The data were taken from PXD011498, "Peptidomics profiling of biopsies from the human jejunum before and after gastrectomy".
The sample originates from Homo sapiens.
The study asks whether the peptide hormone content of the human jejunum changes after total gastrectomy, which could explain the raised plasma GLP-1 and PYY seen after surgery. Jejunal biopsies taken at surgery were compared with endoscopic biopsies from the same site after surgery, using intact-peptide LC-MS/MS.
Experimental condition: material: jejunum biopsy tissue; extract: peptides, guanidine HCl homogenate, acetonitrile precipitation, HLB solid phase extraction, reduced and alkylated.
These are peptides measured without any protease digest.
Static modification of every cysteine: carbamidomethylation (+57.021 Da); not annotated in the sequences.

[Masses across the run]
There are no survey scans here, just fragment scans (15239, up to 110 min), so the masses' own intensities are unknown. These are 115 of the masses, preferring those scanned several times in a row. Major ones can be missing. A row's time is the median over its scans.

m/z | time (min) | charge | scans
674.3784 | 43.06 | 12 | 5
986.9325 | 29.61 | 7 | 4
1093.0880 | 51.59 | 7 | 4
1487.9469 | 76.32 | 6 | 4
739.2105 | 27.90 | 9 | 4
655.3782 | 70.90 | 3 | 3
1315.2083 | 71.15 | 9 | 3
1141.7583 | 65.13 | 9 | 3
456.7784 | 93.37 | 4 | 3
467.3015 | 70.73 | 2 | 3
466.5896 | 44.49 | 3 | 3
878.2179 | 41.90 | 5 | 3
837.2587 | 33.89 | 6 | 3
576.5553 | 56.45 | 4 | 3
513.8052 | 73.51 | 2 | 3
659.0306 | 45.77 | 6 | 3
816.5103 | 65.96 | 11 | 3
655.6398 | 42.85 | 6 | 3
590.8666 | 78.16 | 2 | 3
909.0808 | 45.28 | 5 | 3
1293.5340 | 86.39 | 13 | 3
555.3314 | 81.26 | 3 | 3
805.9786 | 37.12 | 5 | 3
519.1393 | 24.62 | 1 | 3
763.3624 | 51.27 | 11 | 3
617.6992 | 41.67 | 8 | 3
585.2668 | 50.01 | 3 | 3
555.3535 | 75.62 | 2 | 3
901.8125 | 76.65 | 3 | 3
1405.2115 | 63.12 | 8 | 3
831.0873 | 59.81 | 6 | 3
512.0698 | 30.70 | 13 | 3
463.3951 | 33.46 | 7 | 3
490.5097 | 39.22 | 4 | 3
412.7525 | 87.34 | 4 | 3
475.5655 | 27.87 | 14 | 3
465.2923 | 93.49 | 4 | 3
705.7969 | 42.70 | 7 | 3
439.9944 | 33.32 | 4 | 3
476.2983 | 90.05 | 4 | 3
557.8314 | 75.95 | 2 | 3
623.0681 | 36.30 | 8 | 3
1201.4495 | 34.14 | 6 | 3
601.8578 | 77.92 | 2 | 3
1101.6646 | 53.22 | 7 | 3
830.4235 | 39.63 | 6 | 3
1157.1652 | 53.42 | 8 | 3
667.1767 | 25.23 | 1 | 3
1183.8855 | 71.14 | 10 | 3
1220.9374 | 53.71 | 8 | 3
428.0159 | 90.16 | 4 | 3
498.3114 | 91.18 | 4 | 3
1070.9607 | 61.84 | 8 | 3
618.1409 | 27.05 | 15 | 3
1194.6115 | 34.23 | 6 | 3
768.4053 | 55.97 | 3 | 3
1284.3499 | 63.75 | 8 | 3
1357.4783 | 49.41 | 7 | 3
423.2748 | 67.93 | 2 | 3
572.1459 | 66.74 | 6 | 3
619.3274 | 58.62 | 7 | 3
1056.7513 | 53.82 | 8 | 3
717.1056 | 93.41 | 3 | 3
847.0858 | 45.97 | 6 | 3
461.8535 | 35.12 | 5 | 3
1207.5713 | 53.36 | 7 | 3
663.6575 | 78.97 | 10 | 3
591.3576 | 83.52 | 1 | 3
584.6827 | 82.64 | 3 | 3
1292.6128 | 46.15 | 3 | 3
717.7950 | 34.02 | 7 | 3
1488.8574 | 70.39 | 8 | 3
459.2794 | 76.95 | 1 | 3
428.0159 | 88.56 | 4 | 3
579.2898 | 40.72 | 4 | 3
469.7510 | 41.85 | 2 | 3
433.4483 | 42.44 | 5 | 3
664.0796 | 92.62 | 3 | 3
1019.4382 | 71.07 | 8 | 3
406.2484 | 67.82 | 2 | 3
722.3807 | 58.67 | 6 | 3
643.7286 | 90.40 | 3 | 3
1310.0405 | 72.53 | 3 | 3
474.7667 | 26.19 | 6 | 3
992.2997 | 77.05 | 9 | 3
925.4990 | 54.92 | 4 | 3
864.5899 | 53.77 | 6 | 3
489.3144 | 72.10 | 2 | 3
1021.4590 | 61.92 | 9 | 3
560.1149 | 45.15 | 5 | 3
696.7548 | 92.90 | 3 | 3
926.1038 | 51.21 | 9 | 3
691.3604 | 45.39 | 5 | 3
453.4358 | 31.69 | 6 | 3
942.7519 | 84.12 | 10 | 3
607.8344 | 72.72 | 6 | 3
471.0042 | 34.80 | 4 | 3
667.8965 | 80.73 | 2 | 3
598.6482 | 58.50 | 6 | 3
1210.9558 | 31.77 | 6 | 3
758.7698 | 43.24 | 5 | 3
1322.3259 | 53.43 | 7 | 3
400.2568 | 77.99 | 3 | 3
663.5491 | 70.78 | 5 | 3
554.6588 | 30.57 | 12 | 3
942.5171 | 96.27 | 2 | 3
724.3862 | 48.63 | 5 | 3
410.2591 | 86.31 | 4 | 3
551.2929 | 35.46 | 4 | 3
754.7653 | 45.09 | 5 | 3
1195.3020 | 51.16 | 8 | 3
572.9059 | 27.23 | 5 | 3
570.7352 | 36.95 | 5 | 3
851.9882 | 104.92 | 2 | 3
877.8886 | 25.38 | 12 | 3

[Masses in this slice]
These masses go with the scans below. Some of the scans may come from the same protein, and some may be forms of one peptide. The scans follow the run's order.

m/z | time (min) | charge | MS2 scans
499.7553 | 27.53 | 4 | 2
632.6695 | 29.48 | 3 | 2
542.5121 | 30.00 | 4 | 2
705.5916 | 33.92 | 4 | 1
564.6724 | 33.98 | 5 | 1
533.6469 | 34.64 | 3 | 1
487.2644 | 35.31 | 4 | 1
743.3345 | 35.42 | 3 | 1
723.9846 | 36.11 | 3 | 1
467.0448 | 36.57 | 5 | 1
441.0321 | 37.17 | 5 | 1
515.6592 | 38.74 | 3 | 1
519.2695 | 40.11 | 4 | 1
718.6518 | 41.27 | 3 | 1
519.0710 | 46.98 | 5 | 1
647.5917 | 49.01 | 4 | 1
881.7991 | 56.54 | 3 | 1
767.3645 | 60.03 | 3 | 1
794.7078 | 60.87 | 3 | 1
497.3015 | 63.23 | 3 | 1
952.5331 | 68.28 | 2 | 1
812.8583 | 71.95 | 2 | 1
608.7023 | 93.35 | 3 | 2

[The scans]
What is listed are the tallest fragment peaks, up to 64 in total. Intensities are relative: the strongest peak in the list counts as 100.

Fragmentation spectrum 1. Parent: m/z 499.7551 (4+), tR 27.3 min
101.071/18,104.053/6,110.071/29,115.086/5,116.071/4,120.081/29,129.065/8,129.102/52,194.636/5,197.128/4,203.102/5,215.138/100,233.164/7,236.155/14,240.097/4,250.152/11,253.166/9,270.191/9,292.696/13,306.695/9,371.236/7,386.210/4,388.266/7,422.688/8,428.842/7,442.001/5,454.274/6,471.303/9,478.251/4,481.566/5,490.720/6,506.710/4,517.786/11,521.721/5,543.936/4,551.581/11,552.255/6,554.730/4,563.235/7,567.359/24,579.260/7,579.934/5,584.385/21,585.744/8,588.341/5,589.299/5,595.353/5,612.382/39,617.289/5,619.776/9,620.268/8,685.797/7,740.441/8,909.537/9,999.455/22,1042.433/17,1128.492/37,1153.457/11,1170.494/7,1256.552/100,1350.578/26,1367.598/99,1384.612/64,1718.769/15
Putative peptide: LRTQIQQMNRQCSHPV (fairly high, 90%)
Source protein: Lactase/phlorizin hydrolase (LCT, P09848)
Ion assignments:
101.071/18 <imm. Q>,104.053/6 <imm. M>,110.071/29 <imm. H>,115.086/5 <none>,116.071/4 <none>,120.081/29 <none>,129.065/8 <none>,129.102/52 <none>,194.636/5 <none>,197.128/4 <y2-H2O>,203.102/5 <none>,215.138/100 <y2>,233.164/7 <none>,236.155/14 <none>,240.097/4 <none>,250.152/11 <b4++>,253.166/9 <b2-NH3>,270.191/9 <b2>,292.696/13 <none>,306.695/9 <b5++>,371.236/7 <b3>,386.210/4 <int RTQ>,388.266/7 <none>,422.688/8 <none>,428.842/7 <none>,442.001/5 <none>,454.274/6 <none>,471.303/9 <none>,478.251/4 <none>,481.566/5 <none>,490.720/6 <y8-NH3++>,506.710/4 <none>,517.786/11 <none>,521.721/5 <none>,543.936/4 <none>,551.581/11 <none>,552.255/6 <none>,554.730/4 <none>,563.235/7 <none>,567.359/24 <none>,579.260/7 <none>,579.934/5 <none>,584.385/21 <a5>,585.744/8 <none>,588.341/5 <none>,589.299/5 <none>,595.353/5 <b5-NH3>,612.382/39 <b5>,617.289/5 <none>,619.776/9 <y10-H2O++>,620.268/8 <y10-NH3++>,685.797/7 <none>,740.441/8 <b6>,909.537/9 <none>,999.455/22 <none>,1042.433/17 <none>,1128.492/37 <y9>,1153.457/11 <none>,1170.494/7 <none>,1256.552/100 <y10>,1350.578/26 <none>,1367.598/99 <y11-NH3>,1384.612/64 <y11>,1718.769/15 <none>

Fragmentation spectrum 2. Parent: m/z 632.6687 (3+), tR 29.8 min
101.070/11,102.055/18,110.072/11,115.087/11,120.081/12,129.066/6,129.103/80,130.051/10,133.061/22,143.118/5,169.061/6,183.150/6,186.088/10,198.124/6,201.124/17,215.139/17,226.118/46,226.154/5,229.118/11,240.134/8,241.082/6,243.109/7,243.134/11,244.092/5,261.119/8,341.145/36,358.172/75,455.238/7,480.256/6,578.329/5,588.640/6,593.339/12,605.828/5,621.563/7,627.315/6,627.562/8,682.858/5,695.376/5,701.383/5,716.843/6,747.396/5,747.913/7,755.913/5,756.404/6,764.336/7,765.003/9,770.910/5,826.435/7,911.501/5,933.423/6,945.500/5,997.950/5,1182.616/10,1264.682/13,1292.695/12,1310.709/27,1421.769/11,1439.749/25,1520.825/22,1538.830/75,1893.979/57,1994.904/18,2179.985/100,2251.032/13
Putative peptide: VEKGDVAFVKHQTVPQN (fairly high, 90%)
Source protein: Serotransferrin (TF, P02787)
Ion assignments:
101.070/11 <imm. Q>,102.055/18 <imm. E>,110.072/11 <imm. H>,115.087/11 <none>,120.081/12 <imm. F>,129.066/6 <none>,129.103/80 <none>,130.051/10 <none>,133.061/22 <y1>,143.118/5 <none>,169.061/6 <none>,183.150/6 <none>,186.088/10 <none>,198.124/6 <none>,201.124/17 <a2>,215.139/17 <none>,226.118/46 <none>,226.154/5 <none>,229.118/11 <b2>,240.134/8 <none>,241.082/6 <none>,243.109/7 <y2-H2O>,243.134/11 <none>,244.092/5 <y2-NH3>,261.119/8 <y2>,341.145/36 <y3-NH3>,358.172/75 <y3>,455.238/7 <none>,480.256/6 <none>,578.329/5 <none>,588.640/6 <none>,593.339/12 <none>,605.828/5 <b11++>,621.563/7 <none>,627.315/6 <none>,627.562/8 <none>,682.858/5 <none>,695.376/5 <none>,701.383/5 <none>,716.843/6 <none>,747.396/5 <none>,747.913/7 <none>,755.913/5 <none>,756.404/6 <none>,764.336/7 <none>,765.003/9 <none>,770.910/5 <none>,826.435/7 <none>,911.501/5 <none>,933.423/6 <none>,945.500/5 <b9>,997.950/5 <none>,1182.616/10 <none>,1264.682/13 <none>,1292.695/12 <none>,1310.709/27 <none>,1421.769/11 <b13-H2O>,1439.749/25 <b13>,1520.825/22 <b14-H2O>,1538.830/75 <b14>,1893.979/57 <none>,1994.904/18 <none>,2179.985/100 <none>,2251.032/13 <none>

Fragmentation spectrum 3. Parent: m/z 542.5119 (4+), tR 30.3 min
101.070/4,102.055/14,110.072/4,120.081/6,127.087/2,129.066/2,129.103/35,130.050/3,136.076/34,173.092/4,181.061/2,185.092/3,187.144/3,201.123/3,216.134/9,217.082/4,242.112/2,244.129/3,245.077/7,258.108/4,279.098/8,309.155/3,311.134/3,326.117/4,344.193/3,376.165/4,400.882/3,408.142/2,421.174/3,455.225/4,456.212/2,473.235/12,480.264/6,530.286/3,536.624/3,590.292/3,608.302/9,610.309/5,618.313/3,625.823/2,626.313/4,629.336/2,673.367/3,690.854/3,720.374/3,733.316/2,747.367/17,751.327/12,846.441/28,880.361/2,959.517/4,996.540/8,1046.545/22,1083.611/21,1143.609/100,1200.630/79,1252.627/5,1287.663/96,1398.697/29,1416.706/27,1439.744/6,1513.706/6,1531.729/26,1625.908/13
Putative peptide: SKQEYDESGPSIVHRKCF (high, 98%)
Source protein: Actin, cytoplasmic 1 (ACTB, P60709) (or a close relative)
Ion assignments:
101.070/4 <imm. Q>,102.055/14 <imm. E>,110.072/4 <imm. H>,120.081/6 <imm. F>,127.087/2 <none>,129.066/2 <none>,129.103/35 <none>,130.050/3 <none>,136.076/34 <imm. Y>,173.092/4 <none>,181.061/2 <none>,185.092/3 <int PS>,187.144/3 <none>,201.123/3 <int SI>,216.134/9 <b2>,217.082/4 <int ES>,242.112/2 <int SGP>,244.129/3 <none>,245.077/7 <int DE>,258.108/4 <int QE>,279.098/8 <int YD>,309.155/3 <none>,311.134/3 <none>,326.117/4 <y2>,344.193/3 <b3>,376.165/4 <b6++>,400.882/3 <y10+++>,408.142/2 <int EYD>,421.174/3 <int QEY>,455.225/4 <b4-H2O>,456.212/2 <b4-NH3>,473.235/12 <b4>,480.264/6 <y7++>,530.286/3 <none>,536.624/3 <none>,590.292/3 <none>,608.302/9 <none>,610.309/5 <y4>,618.313/3 <none>,625.823/2 <none>,626.313/4 <none>,629.336/2 <none>,673.367/3 <none>,690.854/3 <none>,720.374/3 <none>,733.316/2 <b6-H2O>,747.367/17 <y5>,751.327/12 <b6>,846.441/28 <y6>,880.361/2 <b7>,959.517/4 <y7>,996.540/8 <none>,1046.545/22 <y8>,1083.611/21 <none>,1143.609/100 <y9>,1200.630/79 <y10>,1252.627/5 <none>,1287.663/96 <y11>,1398.697/29 <y12-H2O>,1416.706/27 <y12>,1439.744/6 <none>,1513.706/6 <y13-H2O>,1531.729/26 <y13>,1625.908/13 <none>

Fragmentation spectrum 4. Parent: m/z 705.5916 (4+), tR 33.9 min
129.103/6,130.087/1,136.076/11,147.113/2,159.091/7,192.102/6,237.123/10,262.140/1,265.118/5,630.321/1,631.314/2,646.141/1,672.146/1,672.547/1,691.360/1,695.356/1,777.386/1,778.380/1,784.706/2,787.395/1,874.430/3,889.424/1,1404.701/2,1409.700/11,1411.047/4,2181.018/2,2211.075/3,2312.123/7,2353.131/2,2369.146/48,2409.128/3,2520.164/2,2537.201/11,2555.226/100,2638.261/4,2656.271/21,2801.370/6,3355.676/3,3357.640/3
Putative peptide: YTWGTEEFERSKRKNPAAYENDK (fairly high, 90%)
Source protein: Cytochrome b-c1 complex subunit 8 (UQCRQ, O14949)
Ion assignments:
129.103/6 <y1-H2O>,130.087/1 <y1-NH3>,136.076/11 <imm. Y>,147.113/2 <y1>,159.091/7 <imm. W>,192.102/6 <none>,237.123/10 <a2>,262.140/1 <y2>,265.118/5 <b2>,630.321/1 <none>,631.314/2 <none>,646.141/1 <none>,672.146/1 <none>,672.547/1 <none>,691.360/1 <none>,695.356/1 <none>,777.386/1 <none>,778.380/1 <none>,784.706/2 <none>,787.395/1 <none>,874.430/3 <none>,889.424/1 <none>,1404.701/2 <none>,1409.700/11 <none>,1411.047/4 <none>,2181.018/2 <none>,2211.075/3 <y18>,2312.123/7 <y19>,2353.131/2 <none>,2369.146/48 <y20>,2409.128/3 <none>,2520.164/2 <none>,2537.201/11 <y21-H2O>,2555.226/100 <y21>,2638.261/4 <y22-H2O>,2656.271/21 <y22>,2801.370/6 <none>,3355.676/3 <none>,3357.640/3 <none>

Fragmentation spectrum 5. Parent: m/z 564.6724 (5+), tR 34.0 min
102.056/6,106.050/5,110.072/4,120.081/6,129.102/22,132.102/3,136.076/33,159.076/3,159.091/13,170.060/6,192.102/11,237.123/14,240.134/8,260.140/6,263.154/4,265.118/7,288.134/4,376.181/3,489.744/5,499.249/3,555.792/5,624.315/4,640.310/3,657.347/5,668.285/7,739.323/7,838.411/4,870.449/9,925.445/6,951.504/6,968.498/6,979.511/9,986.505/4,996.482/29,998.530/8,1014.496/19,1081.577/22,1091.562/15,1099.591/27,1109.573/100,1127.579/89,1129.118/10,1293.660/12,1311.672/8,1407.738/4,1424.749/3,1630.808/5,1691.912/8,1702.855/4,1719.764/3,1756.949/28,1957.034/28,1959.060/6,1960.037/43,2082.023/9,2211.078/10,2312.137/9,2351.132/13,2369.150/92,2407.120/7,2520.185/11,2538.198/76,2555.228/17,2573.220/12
The same neutral mass as scan 4, in a different charge state and at about the same time. Shared peaks include that scan's b2, y18, y19, y20 and y21.
Putative peptide: YTWGTEEFERSKRKNPAAYENDK (fairly high, 90%)
Source protein: Cytochrome b-c1 complex subunit 8 (UQCRQ, O14949)
Ion assignments:
102.056/6 <imm. E>,106.050/5 <none>,110.072/4 <none>,120.081/6 <imm. F>,129.102/22 <y1-H2O>,132.102/3 <none>,136.076/33 <imm. Y>,159.076/3 <none>,159.091/13 <imm. W>,170.060/6 <none>,192.102/11 <none>,237.123/14 <a2>,240.134/8 <int PAA>,260.140/6 <none>,263.154/4 <none>,265.118/7 <b2>,288.134/4 <none>,376.181/3 <y3>,489.744/5 <none>,499.249/3 <none>,555.792/5 <none>,624.315/4 <none>,640.310/3 <none>,657.347/5 <none>,668.285/7 <y5>,739.323/7 <y6>,838.411/4 <none>,870.449/9 <none>,925.445/6 <none>,951.504/6 <none>,968.498/6 <y16-NH3++>,979.511/9 <none>,986.505/4 <none>,996.482/29 <b16-H2O++>,998.530/8 <none>,1014.496/19 <none>,1081.577/22 <none>,1091.562/15 <none>,1099.591/27 <none>,1109.573/100 <none>,1127.579/89 <none>,1129.118/10 <none>,1293.660/12 <none>,1311.672/8 <none>,1407.738/4 <none>,1424.749/3 <none>,1630.808/5 <none>,1691.912/8 <none>,1702.855/4 <none>,1719.764/3 <none>,1756.949/28 <none>,1957.034/28 <none>,1959.060/6 <none>,1960.037/43 <none>,2082.023/9 <y17>,2211.078/10 <y18>,2312.137/9 <y19>,2351.132/13 <y20-H2O>,2369.150/92 <y20>,2407.120/7 <none>,2520.185/11 <none>,2538.198/76 <y21-NH3>,2555.228/17 <y21>,2573.220/12 <none>

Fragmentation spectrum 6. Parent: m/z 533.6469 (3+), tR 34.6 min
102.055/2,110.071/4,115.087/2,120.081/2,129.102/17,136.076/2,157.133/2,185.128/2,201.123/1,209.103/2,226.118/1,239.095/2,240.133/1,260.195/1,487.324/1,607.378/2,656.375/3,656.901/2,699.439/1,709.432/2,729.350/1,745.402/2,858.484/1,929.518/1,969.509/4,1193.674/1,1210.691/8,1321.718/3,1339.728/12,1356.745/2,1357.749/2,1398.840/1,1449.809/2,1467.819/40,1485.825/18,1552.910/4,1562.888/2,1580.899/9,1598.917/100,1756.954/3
Putative peptide: AEREIVRDIKEKL (fairly high, 90%)
Source protein: Actin, cytoplasmic 1 (ACTB, P60709) (or a close relative)
Ion assignments:
102.055/2 <imm. E>,110.071/4 <none>,115.087/2 <none>,120.081/2 <none>,129.102/17 <none>,136.076/2 <none>,157.133/2 <none>,185.128/2 <none>,201.123/1 <none>,209.103/2 <none>,226.118/1 <none>,239.095/2 <none>,240.133/1 <none>,260.195/1 <y2>,487.324/1 <none>,607.378/2 <none>,656.375/3 <none>,656.901/2 <none>,699.439/1 <none>,709.432/2 <none>,729.350/1 <none>,745.402/2 <none>,858.484/1 <none>,929.518/1 <none>,969.509/4 <b8>,1193.674/1 <b10-NH3>,1210.691/8 <b10>,1321.718/3 <b11-H2O>,1339.728/12 <b11>,1356.745/2 <none>,1357.749/2 <none>,1398.840/1 <y11>,1449.809/2 <b12-H2O>,1467.819/40 <b12>,1485.825/18 <none>,1552.910/4 <none>,1562.888/2 <none>,1580.899/9 <none>,1598.917/100 <precursor>,1756.954/3 <none>

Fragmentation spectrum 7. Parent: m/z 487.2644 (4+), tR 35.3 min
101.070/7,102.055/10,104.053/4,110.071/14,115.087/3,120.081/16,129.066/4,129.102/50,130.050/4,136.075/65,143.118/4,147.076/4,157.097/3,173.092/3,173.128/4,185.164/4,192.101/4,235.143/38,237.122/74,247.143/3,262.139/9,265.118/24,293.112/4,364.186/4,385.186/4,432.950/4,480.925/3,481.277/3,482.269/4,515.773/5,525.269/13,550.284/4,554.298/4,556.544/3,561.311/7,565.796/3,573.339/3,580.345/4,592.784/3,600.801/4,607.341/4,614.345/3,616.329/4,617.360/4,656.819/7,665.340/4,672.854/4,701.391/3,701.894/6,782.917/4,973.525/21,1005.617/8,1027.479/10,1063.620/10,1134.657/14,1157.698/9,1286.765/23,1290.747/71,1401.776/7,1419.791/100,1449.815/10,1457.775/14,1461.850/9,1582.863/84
Putative peptide: TYVYEGVEAKRIFKKD (high, 99%)
Source protein: Fatty acid-binding protein, intestinal (FABP2, P12104)
Ion assignments:
101.070/7 <none>,102.055/10 <imm. E>,104.053/4 <none>,110.071/14 <none>,115.087/3 <none>,120.081/16 <imm. F>,129.066/4 <none>,129.102/50 <int GV-CO>,130.050/4 <none>,136.075/65 <imm. Y>,143.118/4 <none>,147.076/4 <none>,157.097/3 <int GV>,173.092/3 <none>,173.128/4 <none>,185.164/4 <none>,192.101/4 <none>,235.143/38 <none>,237.122/74 <a2>,247.143/3 <none>,262.139/9 <y2>,265.118/24 <b2>,293.112/4 <int YE>,364.186/4 <b3>,385.186/4 <none>,432.950/4 <none>,480.925/3 <none>,481.277/3 <none>,482.269/4 <none>,515.773/5 <none>,525.269/13 <none>,550.284/4 <none>,554.298/4 <none>,556.544/3 <none>,561.311/7 <y14+++>,565.796/3 <none>,573.339/3 <none>,580.345/4 <none>,592.784/3 <none>,600.801/4 <none>,607.341/4 <none>,614.345/3 <none>,616.329/4 <none>,617.360/4 <y10++>,656.819/7 <none>,665.340/4 <none>,672.854/4 <none>,701.391/3 <y12-H2O++>,701.894/6 <none>,782.917/4 <y13-H2O++>,973.525/21 <precursor++>,1005.617/8 <y8>,1027.479/10 <none>,1063.620/10 <none>,1134.657/14 <y9>,1157.698/9 <none>,1286.765/23 <none>,1290.747/71 <y11>,1401.776/7 <y12-H2O>,1419.791/100 <y12>,1449.815/10 <none>,1457.775/14 <none>,1461.850/9 <none>,1582.863/84 <y13>

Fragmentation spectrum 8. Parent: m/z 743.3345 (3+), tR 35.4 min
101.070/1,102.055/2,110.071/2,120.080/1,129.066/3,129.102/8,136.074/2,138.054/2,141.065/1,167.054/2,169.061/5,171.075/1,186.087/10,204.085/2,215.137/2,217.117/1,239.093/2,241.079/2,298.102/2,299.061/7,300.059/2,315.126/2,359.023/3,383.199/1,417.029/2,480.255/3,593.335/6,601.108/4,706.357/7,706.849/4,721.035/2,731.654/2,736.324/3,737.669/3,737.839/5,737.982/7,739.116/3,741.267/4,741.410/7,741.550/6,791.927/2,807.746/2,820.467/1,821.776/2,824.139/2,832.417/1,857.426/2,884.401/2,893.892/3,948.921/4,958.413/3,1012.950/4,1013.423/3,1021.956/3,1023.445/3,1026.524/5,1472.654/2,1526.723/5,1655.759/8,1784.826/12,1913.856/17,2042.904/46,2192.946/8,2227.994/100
Putative peptide: GQEEEEDNRDSSMKLSFRA (high, 99%)
Source protein: Chromogranin-A (CHGA, P10645)
Ion assignments:
101.070/1 <imm. Q>,102.055/2 <imm. E>,110.071/2 <none>,120.080/1 <imm. F>,129.066/3 <none>,129.102/8 <none>,136.074/2 <none>,138.054/2 <none>,141.065/1 <none>,167.054/2 <none>,169.061/5 <b2-NH3>,171.075/1 <none>,186.087/10 <b2>,204.085/2 <none>,215.137/2 <none>,217.117/1 <none>,239.093/2 <none>,241.079/2 <none>,298.102/2 <b3-NH3>,299.061/7 <none>,300.059/2 <none>,315.126/2 <b3>,359.023/3 <none>,383.199/1 <none>,417.029/2 <none>,480.255/3 <y4>,593.335/6 <y5>,601.108/4 <none>,706.357/7 <y12++>,706.849/4 <none>,721.035/2 <none>,731.654/2 <none>,736.324/3 <none>,737.669/3 <precursor-NH3+++>,737.839/5 <none>,737.982/7 <none>,739.116/3 <none>,741.267/4 <none>,741.410/7 <none>,741.550/6 <none>,791.927/2 <none>,807.746/2 <none>,820.467/1 <none>,821.776/2 <none>,824.139/2 <none>,832.417/1 <none>,857.426/2 <none>,884.401/2 <y15-NH3++>,893.892/3 <none>,948.921/4 <y16-NH3++>,958.413/3 <none>,1012.950/4 <y17-H2O++>,1013.423/3 <none>,1021.956/3 <y17++>,1023.445/3 <none>,1026.524/5 <y9>,1472.654/2 <none>,1526.723/5 <y13>,1655.759/8 <y14>,1784.826/12 <y15>,1913.856/17 <y16>,2042.904/46 <y17>,2192.946/8 <none>,2227.994/100 <none>

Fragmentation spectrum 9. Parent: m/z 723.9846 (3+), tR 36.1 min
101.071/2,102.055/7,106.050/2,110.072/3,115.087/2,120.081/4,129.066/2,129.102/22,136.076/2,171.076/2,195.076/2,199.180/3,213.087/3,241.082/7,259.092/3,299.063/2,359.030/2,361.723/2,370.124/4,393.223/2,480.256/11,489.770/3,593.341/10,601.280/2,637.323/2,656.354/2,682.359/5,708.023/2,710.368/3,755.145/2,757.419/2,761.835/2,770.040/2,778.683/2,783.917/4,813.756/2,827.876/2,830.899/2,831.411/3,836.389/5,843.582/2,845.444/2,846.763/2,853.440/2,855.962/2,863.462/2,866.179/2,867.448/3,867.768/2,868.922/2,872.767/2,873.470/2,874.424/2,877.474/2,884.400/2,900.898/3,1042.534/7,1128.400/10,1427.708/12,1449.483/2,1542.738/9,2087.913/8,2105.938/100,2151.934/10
Putative peptide: (pyro)-QEEEEDNRDSSM(ox)KLSFRA (high, 99%)
Source protein: Chromogranin-A (CHGA, P10645)
Ion assignments:
101.071/2 <imm. Q>,102.055/7 <imm. E>,106.050/2 <none>,110.072/3 <none>,115.087/2 <none>,120.081/4 <imm. F>,129.066/2 <none>,129.102/22 <none>,136.076/2 <none>,171.076/2 <none>,195.076/2 <none>,199.180/3 <none>,213.087/3 <a2>,241.082/7 <b2>,259.092/3 <none>,299.063/2 <none>,359.030/2 <none>,361.723/2 <none>,370.124/4 <b3>,393.223/2 <y3>,480.256/11 <y4>,489.770/3 <none>,593.341/10 <y5>,601.280/2 <none>,637.323/2 <none>,656.354/2 <none>,682.359/5 <none>,708.023/2 <none>,710.368/3 <none>,755.145/2 <none>,757.419/2 <none>,761.835/2 <none>,770.040/2 <none>,778.683/2 <none>,783.917/4 <none>,813.756/2 <none>,827.876/2 <y14-NH3++>,830.899/2 <none>,831.411/3 <none>,836.389/5 <y14++>,843.582/2 <none>,845.444/2 <none>,846.763/2 <none>,853.440/2 <none>,855.962/2 <none>,863.462/2 <none>,866.179/2 <none>,867.448/3 <none>,867.768/2 <none>,868.922/2 <none>,872.767/2 <none>,873.470/2 <none>,874.424/2 <none>,877.474/2 <none>,884.400/2 <none>,900.898/3 <none>,1042.534/7 <y9>,1128.400/10 <b9>,1427.708/12 <y12>,1449.483/2 <none>,1542.738/9 <y13>,2087.913/8 <none>,2105.938/100 <none>,2151.934/10 <none>

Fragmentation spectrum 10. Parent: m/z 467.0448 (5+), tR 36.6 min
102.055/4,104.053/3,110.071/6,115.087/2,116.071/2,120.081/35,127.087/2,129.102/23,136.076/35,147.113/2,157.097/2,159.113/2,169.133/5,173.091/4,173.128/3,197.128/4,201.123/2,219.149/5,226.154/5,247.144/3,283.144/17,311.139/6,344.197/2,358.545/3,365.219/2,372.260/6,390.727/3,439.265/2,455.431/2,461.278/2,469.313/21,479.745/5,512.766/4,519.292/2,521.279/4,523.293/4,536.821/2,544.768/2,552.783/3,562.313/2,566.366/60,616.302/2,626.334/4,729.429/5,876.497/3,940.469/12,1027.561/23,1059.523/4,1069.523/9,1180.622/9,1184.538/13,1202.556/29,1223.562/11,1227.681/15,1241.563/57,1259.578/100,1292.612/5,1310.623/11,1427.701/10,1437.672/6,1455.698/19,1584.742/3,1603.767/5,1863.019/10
Putative peptide: ESRGLRVCEDGPVFYPPPKK (fairly high, 90%)
Source protein: Ribonuclease T2 (RNASET2, O00584)
Ion assignments:
102.055/4 <a1>,104.053/3 <none>,110.071/6 <none>,115.087/2 <none>,116.071/2 <none>,120.081/35 <imm. F>,127.087/2 <none>,129.102/23 <y1-H2O>,136.076/35 <imm. Y>,147.113/2 <y1>,157.097/2 <none>,159.113/2 <none>,169.133/5 <int PV-CO>,173.091/4 <none>,173.128/3 <none>,197.128/4 <int PV>,201.123/2 <none>,219.149/5 <int VF-CO>,226.154/5 <int PK>,247.144/3 <int VF>,283.144/17 <int FY-CO>,311.139/6 <int FY>,344.197/2 <int PVF>,358.545/3 <none>,365.219/2 <y6++>,372.260/6 <y3>,390.727/3 <b7-H2O++>,439.265/2 <none>,455.431/2 <none>,461.278/2 <none>,469.313/21 <y4>,479.745/5 <b8++>,512.766/4 <none>,519.292/2 <none>,521.279/4 <none>,523.293/4 <none>,536.821/2 <none>,544.768/2 <none>,552.783/3 <none>,562.313/2 <none>,566.366/60 <y5>,616.302/2 <none>,626.334/4 <none>,729.429/5 <y6>,876.497/3 <y7>,940.469/12 <b8-H2O>,1027.561/23 <none>,1059.523/4 <none>,1069.523/9 <b9-H2O>,1180.622/9 <none>,1184.538/13 <b10-H2O>,1202.556/29 <b10>,1223.562/11 <none>,1227.681/15 <none>,1241.563/57 <b11-H2O>,1259.578/100 <b11>,1292.612/5 <none>,1310.623/11 <none>,1427.701/10 <a13>,1437.672/6 <none>,1455.698/19 <b13>,1584.742/3 <none>,1603.767/5 <none>,1863.019/10 <none>

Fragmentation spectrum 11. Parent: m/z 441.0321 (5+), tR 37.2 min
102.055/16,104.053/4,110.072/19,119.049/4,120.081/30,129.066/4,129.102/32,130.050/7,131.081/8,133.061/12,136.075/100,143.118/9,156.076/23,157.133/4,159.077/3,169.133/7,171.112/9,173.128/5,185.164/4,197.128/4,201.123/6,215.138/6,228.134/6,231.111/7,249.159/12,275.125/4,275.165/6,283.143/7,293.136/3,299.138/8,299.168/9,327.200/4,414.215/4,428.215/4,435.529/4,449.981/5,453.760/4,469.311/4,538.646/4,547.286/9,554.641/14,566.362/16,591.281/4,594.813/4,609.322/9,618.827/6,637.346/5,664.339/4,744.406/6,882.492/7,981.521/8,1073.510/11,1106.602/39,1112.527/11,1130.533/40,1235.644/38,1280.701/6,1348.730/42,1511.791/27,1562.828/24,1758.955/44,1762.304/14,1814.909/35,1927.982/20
Putative peptide: VAVGAEYYLESLNKDKKHH (high, 98%)
Source protein: NADH dehydrogenase [ubiquinone] 1 beta subcomplex subunit 3 (NDUFB3, O43676)
Ion assignments:
102.055/16 <imm. E>,104.053/4 <none>,110.072/19 <imm. H>,119.049/4 <none>,120.081/30 <none>,129.066/4 <none>,129.102/32 <none>,130.050/7 <none>,131.081/8 <none>,133.061/12 <none>,136.075/100 <imm. Y>,143.118/9 <a2>,156.076/23 <y1>,157.133/4 <none>,159.077/3 <none>,169.133/7 <none>,171.112/9 <b2>,173.128/5 <none>,185.164/4 <none>,197.128/4 <none>,201.123/6 <none>,215.138/6 <none>,228.134/6 <int AVG>,231.111/7 <none>,249.159/12 <none>,275.125/4 <y2-H2O>,275.165/6 <y4++>,283.143/7 <none>,293.136/3 <y2>,299.138/8 <none>,299.168/9 <int AVGA>,327.200/4 <b4>,414.215/4 <none>,428.215/4 <none>,435.529/4 <none>,449.981/5 <none>,453.760/4 <none>,469.311/4 <none>,538.646/4 <none>,547.286/9 <none>,554.641/14 <none>,566.362/16 <none>,591.281/4 <none>,594.813/4 <none>,609.322/9 <y10-H2O++>,618.827/6 <none>,637.346/5 <none>,664.339/4 <none>,744.406/6 <none>,882.492/7 <none>,981.521/8 <none>,1073.510/11 <none>,1106.602/39 <y9>,1112.527/11 <none>,1130.533/40 <none>,1235.644/38 <y10>,1280.701/6 <none>,1348.730/42 <y11>,1511.791/27 <y12>,1562.828/24 <none>,1758.955/44 <none>,1762.304/14 <none>,1814.909/35 <none>,1927.982/20 <none>

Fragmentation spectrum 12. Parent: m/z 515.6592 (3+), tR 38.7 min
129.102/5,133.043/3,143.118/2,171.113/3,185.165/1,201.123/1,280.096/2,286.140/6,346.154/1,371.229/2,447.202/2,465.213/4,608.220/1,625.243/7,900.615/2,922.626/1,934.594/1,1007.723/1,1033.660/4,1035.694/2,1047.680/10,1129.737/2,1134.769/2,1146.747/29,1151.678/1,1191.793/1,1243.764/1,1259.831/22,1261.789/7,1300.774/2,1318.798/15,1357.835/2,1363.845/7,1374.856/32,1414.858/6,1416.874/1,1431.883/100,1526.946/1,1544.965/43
Putative peptide: LGDIVFKRISKRI (high, 99%)
Source protein: Fatty acid-binding protein, liver (FABP1, P07148)
Ion assignments:
129.102/5 <none>,133.043/3 <none>,143.118/2 <a2>,171.113/3 <b2>,185.165/1 <none>,201.123/1 <int IS>,280.096/2 <none>,286.140/6 <b3>,346.154/1 <none>,371.229/2 <none>,447.202/2 <none>,465.213/4 <none>,608.220/1 <none>,625.243/7 <none>,900.615/2 <y7>,922.626/1 <none>,934.594/1 <none>,1007.723/1 <none>,1033.660/4 <none>,1035.694/2 <none>,1047.680/10 <y8>,1129.737/2 <none>,1134.769/2 <none>,1146.747/29 <y9>,1151.678/1 <none>,1191.793/1 <none>,1243.764/1 <none>,1259.831/22 <y10>,1261.789/7 <none>,1300.774/2 <none>,1318.798/15 <none>,1357.835/2 <y11-NH3>,1363.845/7 <none>,1374.856/32 <y11>,1414.858/6 <y12-NH3>,1416.874/1 <none>,1431.883/100 <y12>,1526.946/1 <none>,1544.965/43 <precursor>

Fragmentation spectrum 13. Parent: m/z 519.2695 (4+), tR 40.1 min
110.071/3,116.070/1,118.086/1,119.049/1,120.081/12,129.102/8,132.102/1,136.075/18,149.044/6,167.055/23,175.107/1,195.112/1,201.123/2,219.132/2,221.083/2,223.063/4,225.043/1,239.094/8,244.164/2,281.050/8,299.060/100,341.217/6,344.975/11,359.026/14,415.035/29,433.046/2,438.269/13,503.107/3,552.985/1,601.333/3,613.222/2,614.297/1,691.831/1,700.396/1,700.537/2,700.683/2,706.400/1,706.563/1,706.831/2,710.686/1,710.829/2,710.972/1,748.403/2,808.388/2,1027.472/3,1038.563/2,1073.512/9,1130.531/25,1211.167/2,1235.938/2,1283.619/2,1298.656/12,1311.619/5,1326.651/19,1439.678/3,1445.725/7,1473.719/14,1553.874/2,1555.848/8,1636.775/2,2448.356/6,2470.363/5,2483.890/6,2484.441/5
Putative peptide: SRGLRVCEDGPVFYPPPK (fairly high, 90%)
Source protein: Ribonuclease T2 (RNASET2, O00584)
Ion assignments:
110.071/3 <none>,116.070/1 <none>,118.086/1 <none>,119.049/1 <none>,120.081/12 <imm. F>,129.102/8 <y1-H2O>,132.102/1 <none>,136.075/18 <imm. Y>,149.044/6 <none>,167.055/23 <none>,175.107/1 <none>,195.112/1 <none>,201.123/2 <none>,219.132/2 <none>,221.083/2 <none>,223.063/4 <none>,225.043/1 <none>,239.094/8 <none>,244.164/2 <y2>,281.050/8 <none>,299.060/100 <none>,341.217/6 <y3>,344.975/11 <none>,359.026/14 <none>,415.035/29 <none>,433.046/2 <none>,438.269/13 <y4>,503.107/3 <none>,552.985/1 <none>,601.333/3 <y5>,613.222/2 <none>,614.297/1 <b11++>,691.831/1 <none>,700.396/1 <none>,700.537/2 <none>,700.683/2 <none>,706.400/1 <none>,706.563/1 <none>,706.831/2 <none>,710.686/1 <none>,710.829/2 <none>,710.972/1 <none>,748.403/2 <y6>,808.388/2 <none>,1027.472/3 <none>,1038.563/2 <none>,1073.512/9 <b9>,1130.531/25 <b10>,1211.167/2 <none>,1235.938/2 <none>,1283.619/2 <none>,1298.656/12 <a12>,1311.619/5 <none>,1326.651/19 <b12>,1439.678/3 <none>,1445.725/7 <a13>,1473.719/14 <b13>,1553.874/2 <none>,1555.848/8 <none>,1636.775/2 <b14>,2448.356/6 <none>,2470.363/5 <none>,2483.890/6 <none>,2484.441/5 <none>

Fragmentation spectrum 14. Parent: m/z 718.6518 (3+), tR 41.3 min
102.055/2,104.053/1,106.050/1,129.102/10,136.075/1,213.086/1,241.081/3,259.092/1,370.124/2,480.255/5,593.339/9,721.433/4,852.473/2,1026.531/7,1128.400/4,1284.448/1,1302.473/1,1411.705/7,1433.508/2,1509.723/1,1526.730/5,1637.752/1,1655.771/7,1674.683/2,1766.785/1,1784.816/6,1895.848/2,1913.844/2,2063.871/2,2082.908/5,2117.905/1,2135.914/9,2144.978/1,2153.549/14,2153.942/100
Against scan 9, the neutral mass is about 16.00 Da lighter. Recurring here: scan 9's b2, b3, b9, y4 and y5. Shifted by that mass: that scan's y9 to 1026.53, y12 to 1411.71, y13 to 1526.73.
Putative peptide: (pyro)-QEEEEDNRDSSMKLSFRA (high, 99%)
Source protein: Chromogranin-A (CHGA, P10645)
Ion assignments:
102.055/2 <imm. E>,104.053/1 <imm. M>,106.050/1 <none>,129.102/10 <none>,136.075/1 <none>,213.086/1 <a2>,241.081/3 <b2>,259.092/1 <none>,370.124/2 <b3>,480.255/5 <y4>,593.339/9 <y5>,721.433/4 <y6>,852.473/2 <y7>,1026.531/7 <y9>,1128.400/4 <b9>,1284.448/1 <b11-H2O>,1302.473/1 <b11>,1411.705/7 <y12>,1433.508/2 <b12>,1509.723/1 <none>,1526.730/5 <y13>,1637.752/1 <y14-H2O>,1655.771/7 <y14>,1674.683/2 <b14>,1766.785/1 <none>,1784.816/6 <y15>,1895.848/2 <y16-H2O>,1913.844/2 <y16>,2063.871/2 <none>,2082.908/5 <none>,2117.905/1 <none>,2135.914/9 <none>,2144.978/1 <none>,2153.549/14 <none>,2153.942/100 <precursor>

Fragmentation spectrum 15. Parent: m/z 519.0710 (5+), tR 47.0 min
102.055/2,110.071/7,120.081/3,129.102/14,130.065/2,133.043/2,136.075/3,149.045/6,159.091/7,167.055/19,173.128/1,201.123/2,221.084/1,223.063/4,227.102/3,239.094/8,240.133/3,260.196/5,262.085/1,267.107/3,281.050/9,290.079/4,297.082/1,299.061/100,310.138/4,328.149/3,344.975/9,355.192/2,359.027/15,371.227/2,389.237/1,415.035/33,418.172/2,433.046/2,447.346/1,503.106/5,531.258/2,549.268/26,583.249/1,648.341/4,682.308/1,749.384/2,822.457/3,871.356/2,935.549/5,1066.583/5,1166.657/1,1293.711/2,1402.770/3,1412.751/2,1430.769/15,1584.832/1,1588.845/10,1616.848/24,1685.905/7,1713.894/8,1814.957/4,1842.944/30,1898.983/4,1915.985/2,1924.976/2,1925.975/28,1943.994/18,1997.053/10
Putative peptide: HEWKKLIMVQHWPETVCEKI (high, 99%)
Source protein: Ribonuclease T2 (RNASET2, O00584)
Ion assignments:
102.055/2 <imm. E>,110.071/7 <imm. H>,120.081/3 <none>,129.102/14 <none>,130.065/2 <none>,133.043/2 <imm. C(cam)>,136.075/3 <none>,149.045/6 <none>,159.091/7 <imm. W>,167.055/19 <none>,173.128/1 <none>,201.123/2 <none>,221.084/1 <none>,223.063/4 <none>,227.102/3 <none>,239.094/8 <none>,240.133/3 <none>,260.196/5 <y2>,262.085/1 <none>,267.107/3 <b2>,281.050/9 <none>,290.079/4 <none>,297.082/1 <none>,299.061/100 <none>,310.138/4 <int PET-H2O>,328.149/3 <int PET>,344.975/9 <none>,355.192/2 <b5++>,359.027/15 <none>,371.227/2 <y3-H2O>,389.237/1 <y3>,415.035/33 <none>,418.172/2 <int CEK>,433.046/2 <none>,447.346/1 <none>,503.106/5 <none>,531.258/2 <y4-H2O>,549.268/26 <y4>,583.249/1 <none>,648.341/4 <y5>,682.308/1 <none>,749.384/2 <y6>,822.457/3 <b6>,871.356/2 <none>,935.549/5 <b7>,1066.583/5 <b8>,1166.657/1 <none>,1293.711/2 <b10>,1402.770/3 <a11>,1412.751/2 <b11-H2O>,1430.769/15 <b11>,1584.832/1 <none>,1588.845/10 <a12>,1616.848/24 <b12>,1685.905/7 <a13>,1713.894/8 <b13>,1814.957/4 <a14>,1842.944/30 <b14>,1898.983/4 <none>,1915.985/2 <a15>,1924.976/2 <none>,1925.975/28 <b15-H2O>,1943.994/18 <b15>,1997.053/10 <none>

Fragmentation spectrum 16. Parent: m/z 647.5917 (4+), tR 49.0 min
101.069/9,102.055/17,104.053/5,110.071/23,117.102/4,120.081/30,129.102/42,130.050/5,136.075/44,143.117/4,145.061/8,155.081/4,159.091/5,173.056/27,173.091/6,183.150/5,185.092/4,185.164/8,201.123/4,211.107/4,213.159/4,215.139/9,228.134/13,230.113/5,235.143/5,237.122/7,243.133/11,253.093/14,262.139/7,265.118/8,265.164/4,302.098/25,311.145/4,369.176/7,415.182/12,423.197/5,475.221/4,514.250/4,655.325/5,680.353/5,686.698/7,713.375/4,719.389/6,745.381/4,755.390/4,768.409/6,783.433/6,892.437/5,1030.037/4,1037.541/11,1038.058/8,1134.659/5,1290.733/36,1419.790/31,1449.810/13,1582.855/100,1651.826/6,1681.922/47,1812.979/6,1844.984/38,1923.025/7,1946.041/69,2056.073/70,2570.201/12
Compared with scan 7, this peptide measures about 641.31 Da heavier. Recurring here: that scan's y2, y9, y12 and y13.
Putative peptide: GDELVQTYVYEGVEAKRIFKKD (high, 99%)
Source protein: Fatty acid-binding protein, intestinal (FABP2, P12104)
Ion assignments:
101.069/9 <imm. Q>,102.055/17 <imm. E>,104.053/5 <none>,110.071/23 <none>,117.102/4 <none>,120.081/30 <imm. F>,129.102/42 <none>,130.050/5 <none>,136.075/44 <imm. Y>,143.117/4 <none>,145.061/8 <a2>,155.081/4 <none>,159.091/5 <none>,173.056/27 <b2>,173.091/6 <none>,183.150/5 <none>,185.092/4 <none>,185.164/8 <int LV-CO>,201.123/4 <none>,211.107/4 <none>,213.159/4 <int LV>,215.139/9 <int EL-CO>,228.134/13 <int VQ>,230.113/5 <int QT>,235.143/5 <none>,237.122/7 <int TY-CO>,243.133/11 <int EL>,253.093/14 <none>,262.139/7 <y2>,265.118/8 <int TY>,265.164/4 <none>,302.098/25 <b3>,311.145/4 <none>,369.176/7 <none>,415.182/12 <b4>,423.197/5 <none>,475.221/4 <none>,514.250/4 <b5>,655.325/5 <none>,680.353/5 <none>,686.698/7 <none>,713.375/4 <none>,719.389/6 <none>,745.381/4 <none>,755.390/4 <none>,768.409/6 <none>,783.433/6 <none>,892.437/5 <none>,1030.037/4 <none>,1037.541/11 <y17++>,1038.058/8 <none>,1134.659/5 <y9>,1290.733/36 <none>,1419.790/31 <y12>,1449.810/13 <none>,1582.855/100 <y13>,1651.826/6 <none>,1681.922/47 <y14>,1812.979/6 <none>,1844.984/38 <y15>,1923.025/7 <none>,1946.041/69 <y16>,2056.073/70 <y17-H2O>,2570.201/12 <none>

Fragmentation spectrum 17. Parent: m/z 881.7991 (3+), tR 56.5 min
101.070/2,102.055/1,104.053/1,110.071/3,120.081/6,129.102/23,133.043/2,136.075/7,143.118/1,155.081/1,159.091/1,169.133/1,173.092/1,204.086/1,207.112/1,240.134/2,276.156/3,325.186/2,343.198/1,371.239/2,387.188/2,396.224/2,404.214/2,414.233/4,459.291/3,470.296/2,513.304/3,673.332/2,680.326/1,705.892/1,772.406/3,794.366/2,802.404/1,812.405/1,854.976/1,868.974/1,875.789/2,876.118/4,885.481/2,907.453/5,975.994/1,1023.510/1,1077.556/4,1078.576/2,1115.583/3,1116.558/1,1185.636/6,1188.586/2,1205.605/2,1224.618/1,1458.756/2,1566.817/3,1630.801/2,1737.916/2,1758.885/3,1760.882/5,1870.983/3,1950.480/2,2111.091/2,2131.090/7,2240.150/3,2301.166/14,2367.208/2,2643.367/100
Putative peptide: (ac)-ATKAVCVLKGDGPVQGIINFEQKE (high, 98%)
Source protein: Superoxide dismutase [Cu-Zn] (SOD1, P00441)
Ion assignments:
101.070/2 <imm. Q>,102.055/1 <imm. E>,104.053/1 <none>,110.071/3 <none>,120.081/6 <imm. F>,129.102/23 <none>,133.043/2 <imm. C(cam)>,136.075/7 <none>,143.118/1 <none>,155.081/1 <none>,159.091/1 <none>,169.133/1 <none>,173.092/1 <none>,204.086/1 <none>,207.112/1 <none>,240.134/2 <none>,276.156/3 <y2>,325.186/2 <b3-H2O>,343.198/1 <b3>,371.239/2 <none>,387.188/2 <y3-NH3>,396.224/2 <b4-H2O>,404.214/2 <y3>,414.233/4 <b4>,459.291/3 <none>,470.296/2 <none>,513.304/3 <b5>,673.332/2 <b6>,680.326/1 <y5>,705.892/1 <none>,772.406/3 <b7>,794.366/2 <y6>,802.404/1 <none>,812.405/1 <none>,854.976/1 <none>,868.974/1 <b17++>,875.789/2 <precursor-H2O+++>,876.118/4 <precursor-NH3+++>,885.481/2 <b8>,907.453/5 <y7>,975.994/1 <none>,1023.510/1 <none>,1077.556/4 <y9>,1078.576/2 <none>,1115.583/3 <y20++>,1116.558/1 <none>,1185.636/6 <b11>,1188.586/2 <y10-NH3>,1205.605/2 <y10>,1224.618/1 <b12-H2O>,1458.756/2 <y13>,1566.817/3 <b15>,1630.801/2 <y15>,1737.916/2 <none>,1758.885/3 <y16>,1760.882/5 <none>,1870.983/3 <none>,1950.480/2 <none>,2111.091/2 <b20>,2131.090/7 <y19>,2240.150/3 <b21>,2301.166/14 <y21>,2367.208/2 <none>,2643.367/100 <precursor>

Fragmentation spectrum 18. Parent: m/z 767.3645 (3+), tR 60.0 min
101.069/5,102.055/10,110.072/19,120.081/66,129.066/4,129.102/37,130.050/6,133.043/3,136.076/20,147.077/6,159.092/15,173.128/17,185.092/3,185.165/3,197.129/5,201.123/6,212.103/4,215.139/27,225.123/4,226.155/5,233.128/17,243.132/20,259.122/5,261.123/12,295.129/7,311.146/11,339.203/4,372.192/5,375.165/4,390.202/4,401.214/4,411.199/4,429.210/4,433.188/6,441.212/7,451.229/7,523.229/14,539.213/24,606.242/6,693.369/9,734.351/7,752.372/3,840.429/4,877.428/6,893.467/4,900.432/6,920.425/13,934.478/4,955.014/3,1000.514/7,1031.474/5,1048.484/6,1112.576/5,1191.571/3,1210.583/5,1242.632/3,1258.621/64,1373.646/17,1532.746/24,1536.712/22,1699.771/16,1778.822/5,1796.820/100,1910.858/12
Putative peptide: ELFNPYYDPLQWKSSHFE (fairly high, 90%)
Source protein: Secretogranin-1 (CHGB, P05060)
Ion assignments:
101.069/5 <none>,102.055/10 <a1>,110.072/19 <imm. H>,120.081/66 <imm. F>,129.066/4 <none>,129.102/37 <none>,130.050/6 <y1-H2O>,133.043/3 <none>,136.076/20 <imm. Y>,147.077/6 <none>,159.092/15 <imm. W>,173.128/17 <none>,185.092/3 <none>,185.165/3 <none>,197.129/5 <none>,201.123/6 <none>,212.103/4 <int NP>,215.139/27 <a2>,225.123/4 <b2-H2O>,226.155/5 <none>,233.128/17 <int PY-CO>,243.132/20 <b2>,259.122/5 <none>,261.123/12 <int PY>,295.129/7 <y2>,311.146/11 <none>,339.203/4 <int PLQ>,372.192/5 <b3-H2O>,375.165/4 <int NPY>,390.202/4 <b3>,401.214/4 <none>,411.199/4 <none>,429.210/4 <none>,433.188/6 <none>,441.212/7 <none>,451.229/7 <none>,523.229/14 <none>,539.213/24 <int PYYD>,606.242/6 <none>,693.369/9 <none>,734.351/7 <y6>,752.372/3 <none>,840.429/4 <none>,877.428/6 <none>,893.467/4 <none>,900.432/6 <none>,920.425/13 <y7>,934.478/4 <none>,955.014/3 <none>,1000.514/7 <none>,1031.474/5 <none>,1048.484/6 <y8>,1112.576/5 <none>,1191.571/3 <none>,1210.583/5 <none>,1242.632/3 <none>,1258.621/64 <y10>,1373.646/17 <y11>,1532.746/24 <none>,1536.712/22 <y12>,1699.771/16 <y13>,1778.822/5 <y14-H2O>,1796.820/100 <y14>,1910.858/12 <y15>

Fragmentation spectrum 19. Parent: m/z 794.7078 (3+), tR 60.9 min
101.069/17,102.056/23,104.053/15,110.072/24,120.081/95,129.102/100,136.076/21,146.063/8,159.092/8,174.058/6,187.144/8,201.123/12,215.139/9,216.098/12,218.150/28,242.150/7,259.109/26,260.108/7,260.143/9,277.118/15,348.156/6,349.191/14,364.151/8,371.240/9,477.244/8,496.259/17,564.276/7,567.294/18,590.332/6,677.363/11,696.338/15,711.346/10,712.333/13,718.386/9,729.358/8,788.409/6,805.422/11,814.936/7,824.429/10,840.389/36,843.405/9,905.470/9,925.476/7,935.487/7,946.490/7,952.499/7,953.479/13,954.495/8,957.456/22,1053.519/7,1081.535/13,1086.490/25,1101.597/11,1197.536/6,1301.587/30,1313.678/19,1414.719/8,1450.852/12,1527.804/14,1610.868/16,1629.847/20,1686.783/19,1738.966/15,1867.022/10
Putative peptide: (ac)-SFSGKYQLQSQENFEAFMKA (high, 99%)
Source protein: Fatty acid-binding protein, liver (FABP1, P07148)
Ion assignments:
101.069/17 <none>,102.056/23 <a1>,104.053/15 <imm. M>,110.072/24 <none>,120.081/95 <imm. F>,129.102/100 <none>,136.076/21 <imm. Y>,146.063/8 <none>,159.092/8 <none>,174.058/6 <none>,187.144/8 <none>,201.123/12 <y2-NH3>,215.139/9 <none>,216.098/12 <int QS>,218.150/28 <y2>,242.150/7 <int QL>,259.109/26 <b2-H2O>,260.108/7 <none>,260.143/9 <int MK>,277.118/15 <b2>,348.156/6 <b6-NH3++>,349.191/14 <y3>,364.151/8 <b3>,371.240/9 <none>,477.244/8 <b8++>,496.259/17 <y4>,564.276/7 <none>,567.294/18 <y5>,590.332/6 <none>,677.363/11 <none>,696.338/15 <y6>,711.346/10 <none>,712.333/13 <b6>,718.386/9 <none>,729.358/8 <none>,788.409/6 <none>,805.422/11 <none>,814.936/7 <none>,824.429/10 <none>,840.389/36 <b7>,843.405/9 <y7>,905.470/9 <none>,925.476/7 <a8>,935.487/7 <none>,946.490/7 <none>,952.499/7 <none>,953.479/13 <b8>,954.495/8 <none>,957.456/22 <y8>,1053.519/7 <none>,1081.535/13 <b9>,1086.490/25 <y9>,1101.597/11 <none>,1197.536/6 <y10-NH3>,1301.587/30 <y11>,1313.678/19 <none>,1414.719/8 <none>,1450.852/12 <none>,1527.804/14 <none>,1610.868/16 <none>,1629.847/20 <none>,1686.783/19 <b14>,1738.966/15 <none>,1867.022/10 <none>

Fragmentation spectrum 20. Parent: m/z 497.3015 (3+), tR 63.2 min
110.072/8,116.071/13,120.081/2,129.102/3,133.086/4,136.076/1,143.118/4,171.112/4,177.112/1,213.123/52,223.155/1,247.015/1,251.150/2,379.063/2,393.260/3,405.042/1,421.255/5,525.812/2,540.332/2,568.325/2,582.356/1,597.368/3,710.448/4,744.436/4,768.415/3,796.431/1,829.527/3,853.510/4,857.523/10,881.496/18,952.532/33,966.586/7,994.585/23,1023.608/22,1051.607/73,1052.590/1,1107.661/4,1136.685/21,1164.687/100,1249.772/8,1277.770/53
Putative peptide: GILHFIDRVLLPP (high, 99%)
Source protein: Stabilin-1 (STAB1, Q9NY15)
Ion assignments:
110.072/8 <imm. H>,116.071/13 <y1>,120.081/2 <imm. F>,129.102/3 <none>,133.086/4 <none>,136.076/1 <none>,143.118/4 <a2>,171.112/4 <b2>,177.112/1 <none>,213.123/52 <y2>,223.155/1 <int LH-CO>,247.015/1 <none>,251.150/2 <int LH>,379.063/2 <none>,393.260/3 <a4>,405.042/1 <none>,421.255/5 <b4>,525.812/2 <none>,540.332/2 <a5>,568.325/2 <b5>,582.356/1 <none>,597.368/3 <none>,710.448/4 <none>,744.436/4 <none>,768.415/3 <none>,796.431/1 <b7>,829.527/3 <none>,853.510/4 <none>,857.523/10 <none>,881.496/18 <none>,952.532/33 <b8>,966.586/7 <none>,994.585/23 <none>,1023.608/22 <a9>,1051.607/73 <b9>,1052.590/1 <none>,1107.661/4 <none>,1136.685/21 <a10>,1164.687/100 <b10>,1249.772/8 <a11>,1277.770/53 <b11>

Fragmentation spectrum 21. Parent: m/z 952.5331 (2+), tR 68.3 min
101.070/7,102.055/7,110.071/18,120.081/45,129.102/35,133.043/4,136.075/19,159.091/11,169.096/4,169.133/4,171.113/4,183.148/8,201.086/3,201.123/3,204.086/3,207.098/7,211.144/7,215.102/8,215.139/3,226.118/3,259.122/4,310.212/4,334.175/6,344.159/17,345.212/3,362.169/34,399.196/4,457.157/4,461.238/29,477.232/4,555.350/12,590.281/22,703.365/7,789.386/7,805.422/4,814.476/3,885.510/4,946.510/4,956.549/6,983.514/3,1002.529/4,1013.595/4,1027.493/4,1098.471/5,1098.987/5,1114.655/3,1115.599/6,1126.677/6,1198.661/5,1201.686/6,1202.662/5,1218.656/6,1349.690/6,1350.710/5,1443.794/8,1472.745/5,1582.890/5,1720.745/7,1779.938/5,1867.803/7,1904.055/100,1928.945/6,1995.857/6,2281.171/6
Putative peptide: (ac)-ATFVELSTKAKMPIVGLG (high, 99%)
Source protein: Aldo-keto reductase family 1 member B10 (AKR1B10, O60218) (or a close relative)
Ion assignments:
101.070/7 <none>,102.055/7 <imm. E>,110.071/18 <none>,120.081/45 <imm. F>,129.102/35 <none>,133.043/4 <none>,136.075/19 <none>,159.091/11 <none>,169.096/4 <none>,169.133/4 <none>,171.113/4 <y2-H2O>,183.148/8 <none>,201.086/3 <none>,201.123/3 <none>,204.086/3 <none>,207.098/7 <none>,211.144/7 <none>,215.102/8 <b2>,215.139/3 <none>,226.118/3 <none>,259.122/4 <none>,310.212/4 <int PIV>,334.175/6 <a3>,344.159/17 <b3-H2O>,345.212/3 <y4>,362.169/34 <b3>,399.196/4 <none>,457.157/4 <none>,461.238/29 <b4>,477.232/4 <int TFVE>,555.350/12 <y6>,590.281/22 <b5>,703.365/7 <b6>,789.386/7 <none>,805.422/4 <none>,814.476/3 <y8>,885.510/4 <y9>,946.510/4 <none>,956.549/6 <none>,983.514/3 <none>,1002.529/4 <b9-NH3>,1013.595/4 <y10>,1027.493/4 <none>,1098.471/5 <none>,1098.987/5 <none>,1114.655/3 <y11>,1115.599/6 <none>,1126.677/6 <none>,1198.661/5 <none>,1201.686/6 <y12>,1202.662/5 <none>,1218.656/6 <b11>,1349.690/6 <b12>,1350.710/5 <none>,1443.794/8 <y14>,1472.745/5 <none>,1582.890/5 <none>,1720.745/7 <none>,1779.938/5 <none>,1867.803/7 <none>,1904.055/100 <precursor>,1928.945/6 <none>,1995.857/6 <none>,2281.171/6 <none>

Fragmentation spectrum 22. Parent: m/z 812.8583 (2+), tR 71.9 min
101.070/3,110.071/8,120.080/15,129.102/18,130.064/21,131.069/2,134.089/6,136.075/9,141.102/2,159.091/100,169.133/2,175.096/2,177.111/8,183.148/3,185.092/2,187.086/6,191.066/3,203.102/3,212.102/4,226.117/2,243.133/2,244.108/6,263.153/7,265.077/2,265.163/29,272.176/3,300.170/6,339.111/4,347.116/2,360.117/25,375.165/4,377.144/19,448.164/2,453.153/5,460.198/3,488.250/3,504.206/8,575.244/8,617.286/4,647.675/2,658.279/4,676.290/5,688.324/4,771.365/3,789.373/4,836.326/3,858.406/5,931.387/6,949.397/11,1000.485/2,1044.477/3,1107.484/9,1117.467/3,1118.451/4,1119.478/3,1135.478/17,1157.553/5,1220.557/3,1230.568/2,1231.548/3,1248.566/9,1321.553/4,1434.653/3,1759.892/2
Putative peptide: LPNYEATCWLWGD (high, 99%)
Source protein: IgGFc-binding protein (FCGBP, Q9Y6R7)
Ion assignments:
101.070/3 <none>,110.071/8 <none>,120.080/15 <none>,129.102/18 <none>,130.064/21 <none>,131.069/2 <none>,134.089/6 <none>,136.075/9 <imm. Y>,141.102/2 <none>,159.091/100 <imm. W>,169.133/2 <none>,175.096/2 <none>,177.111/8 <none>,183.148/3 <a2>,185.092/2 <none>,187.086/6 <none>,191.066/3 <y2>,203.102/3 <none>,212.102/4 <int PN>,226.117/2 <none>,243.133/2 <none>,244.108/6 <int WG>,263.153/7 <none>,265.077/2 <none>,265.163/29 <none>,272.176/3 <int WL-CO>,300.170/6 <int WL>,339.111/4 <none>,347.116/2 <int CW>,360.117/25 <none>,375.165/4 <int PNY>,377.144/19 <y3>,448.164/2 <int TCW>,453.153/5 <none>,460.198/3 <int CWL>,488.250/3 <b4>,504.206/8 <int PNYE>,575.244/8 <int PNYEA>,617.286/4 <b5>,647.675/2 <none>,658.279/4 <none>,676.290/5 <int PNYEAT>,688.324/4 <b6>,771.365/3 <b7-H2O>,789.373/4 <b7>,836.326/3 <y6>,858.406/5 <none>,931.387/6 <b8-H2O>,949.397/11 <b8>,1000.485/2 <none>,1044.477/3 <none>,1107.484/9 <a9>,1117.467/3 <b9-H2O>,1118.451/4 <b9-NH3>,1119.478/3 <none>,1135.478/17 <b9>,1157.553/5 <none>,1220.557/3 <none>,1230.568/2 <b10-H2O>,1231.548/3 <b10-NH3>,1248.566/9 <b10>,1321.553/4 <none>,1434.653/3 <b11>,1759.892/2 <none>

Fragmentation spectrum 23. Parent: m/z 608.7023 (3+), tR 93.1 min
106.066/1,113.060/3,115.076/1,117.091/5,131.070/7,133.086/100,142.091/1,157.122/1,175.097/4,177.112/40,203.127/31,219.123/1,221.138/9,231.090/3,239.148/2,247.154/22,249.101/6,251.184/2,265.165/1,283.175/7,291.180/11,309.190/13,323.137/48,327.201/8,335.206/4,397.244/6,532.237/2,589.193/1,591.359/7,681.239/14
Putative peptide: unassigned

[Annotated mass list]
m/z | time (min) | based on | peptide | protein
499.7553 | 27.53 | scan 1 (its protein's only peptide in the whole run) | LRTQIQQMNRQCSHPV | LCT (rests on one peptide)
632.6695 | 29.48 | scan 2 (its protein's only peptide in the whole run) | VEKGDVAFVKHQTVPQN | TF (rests on one peptide)
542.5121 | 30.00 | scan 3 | SKQEYDESGPSIVHRKCF | ACTB (or a close relative)
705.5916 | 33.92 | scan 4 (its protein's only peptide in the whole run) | YTWGTEEFERSKRKNPAAYENDK | UQCRQ (rests on one peptide)
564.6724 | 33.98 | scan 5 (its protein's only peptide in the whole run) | YTWGTEEFERSKRKNPAAYENDK | UQCRQ (rests on one peptide)
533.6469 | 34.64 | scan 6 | AEREIVRDIKEKL | ACTB (or a close relative)
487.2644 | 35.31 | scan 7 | TYVYEGVEAKRIFKKD | FABP2
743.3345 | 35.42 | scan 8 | GQEEEEDNRDSSMKLSFRA | CHGA
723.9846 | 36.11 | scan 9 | (pyro)-QEEEEDNRDSSM(ox)KLSFRA | CHGA
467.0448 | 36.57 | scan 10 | ESRGLRVCEDGPVFYPPPKK | RNASET2
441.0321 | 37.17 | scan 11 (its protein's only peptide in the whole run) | VAVGAEYYLESLNKDKKHH | NDUFB3 (rests on one peptide)
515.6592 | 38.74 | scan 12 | LGDIVFKRISKRI | FABP1
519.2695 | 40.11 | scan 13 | SRGLRVCEDGPVFYPPPK | RNASET2
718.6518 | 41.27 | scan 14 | (pyro)-QEEEEDNRDSSMKLSFRA | CHGA
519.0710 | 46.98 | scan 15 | HEWKKLIMVQHWPETVCEKI | RNASET2
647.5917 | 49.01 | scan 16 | GDELVQTYVYEGVEAKRIFKKD | FABP2
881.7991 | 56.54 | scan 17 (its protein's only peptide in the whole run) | (ac)-ATKAVCVLKGDGPVQGIINFEQKE | SOD1 (rests on one peptide)
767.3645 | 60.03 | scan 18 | ELFNPYYDPLQWKSSHFE | CHGB
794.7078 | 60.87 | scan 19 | (ac)-SFSGKYQLQSQENFEAFMKA | FABP1
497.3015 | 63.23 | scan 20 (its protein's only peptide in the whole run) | GILHFIDRVLLPP | STAB1 (rests on one peptide)
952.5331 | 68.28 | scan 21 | (ac)-ATFVELSTKAKMPIVGLG | AKR1B10 (or a close relative)
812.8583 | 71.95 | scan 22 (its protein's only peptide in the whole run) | LPNYEATCWLWGD | FCGBP (rests on one peptide)
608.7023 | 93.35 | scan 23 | unknown | -

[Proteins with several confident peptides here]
- Scans 3 and 6: 2 peptides of Actin, cytoplasmic 1 (ACTB, P60709). These scans cover residues 204-216 and 358-375 of its 375 residues. Each could also come from a close relative.
- Scans 7 and 16: 2 peptides of Fatty acid-binding protein, intestinal (FABP2, P12104). These scans cover residues 111-132 of its 132 residues.
- Scans 8, 9 and 14: 2 peptides of Chromogranin-A (CHGA, P10645). These scans cover residues 360-378 of its 457 residues.
- Scans 10, 13 and 15: 3 peptides of Ribonuclease T2 (RNASET2, O00584). These scans cover residues 32-51 and 234-253 of its 256 residues.
- Scans 12 and 19: 2 peptides of Fatty acid-binding protein, liver (FABP1, P07148). These scans cover residues 2-21 and 115-127 of its 127 residues.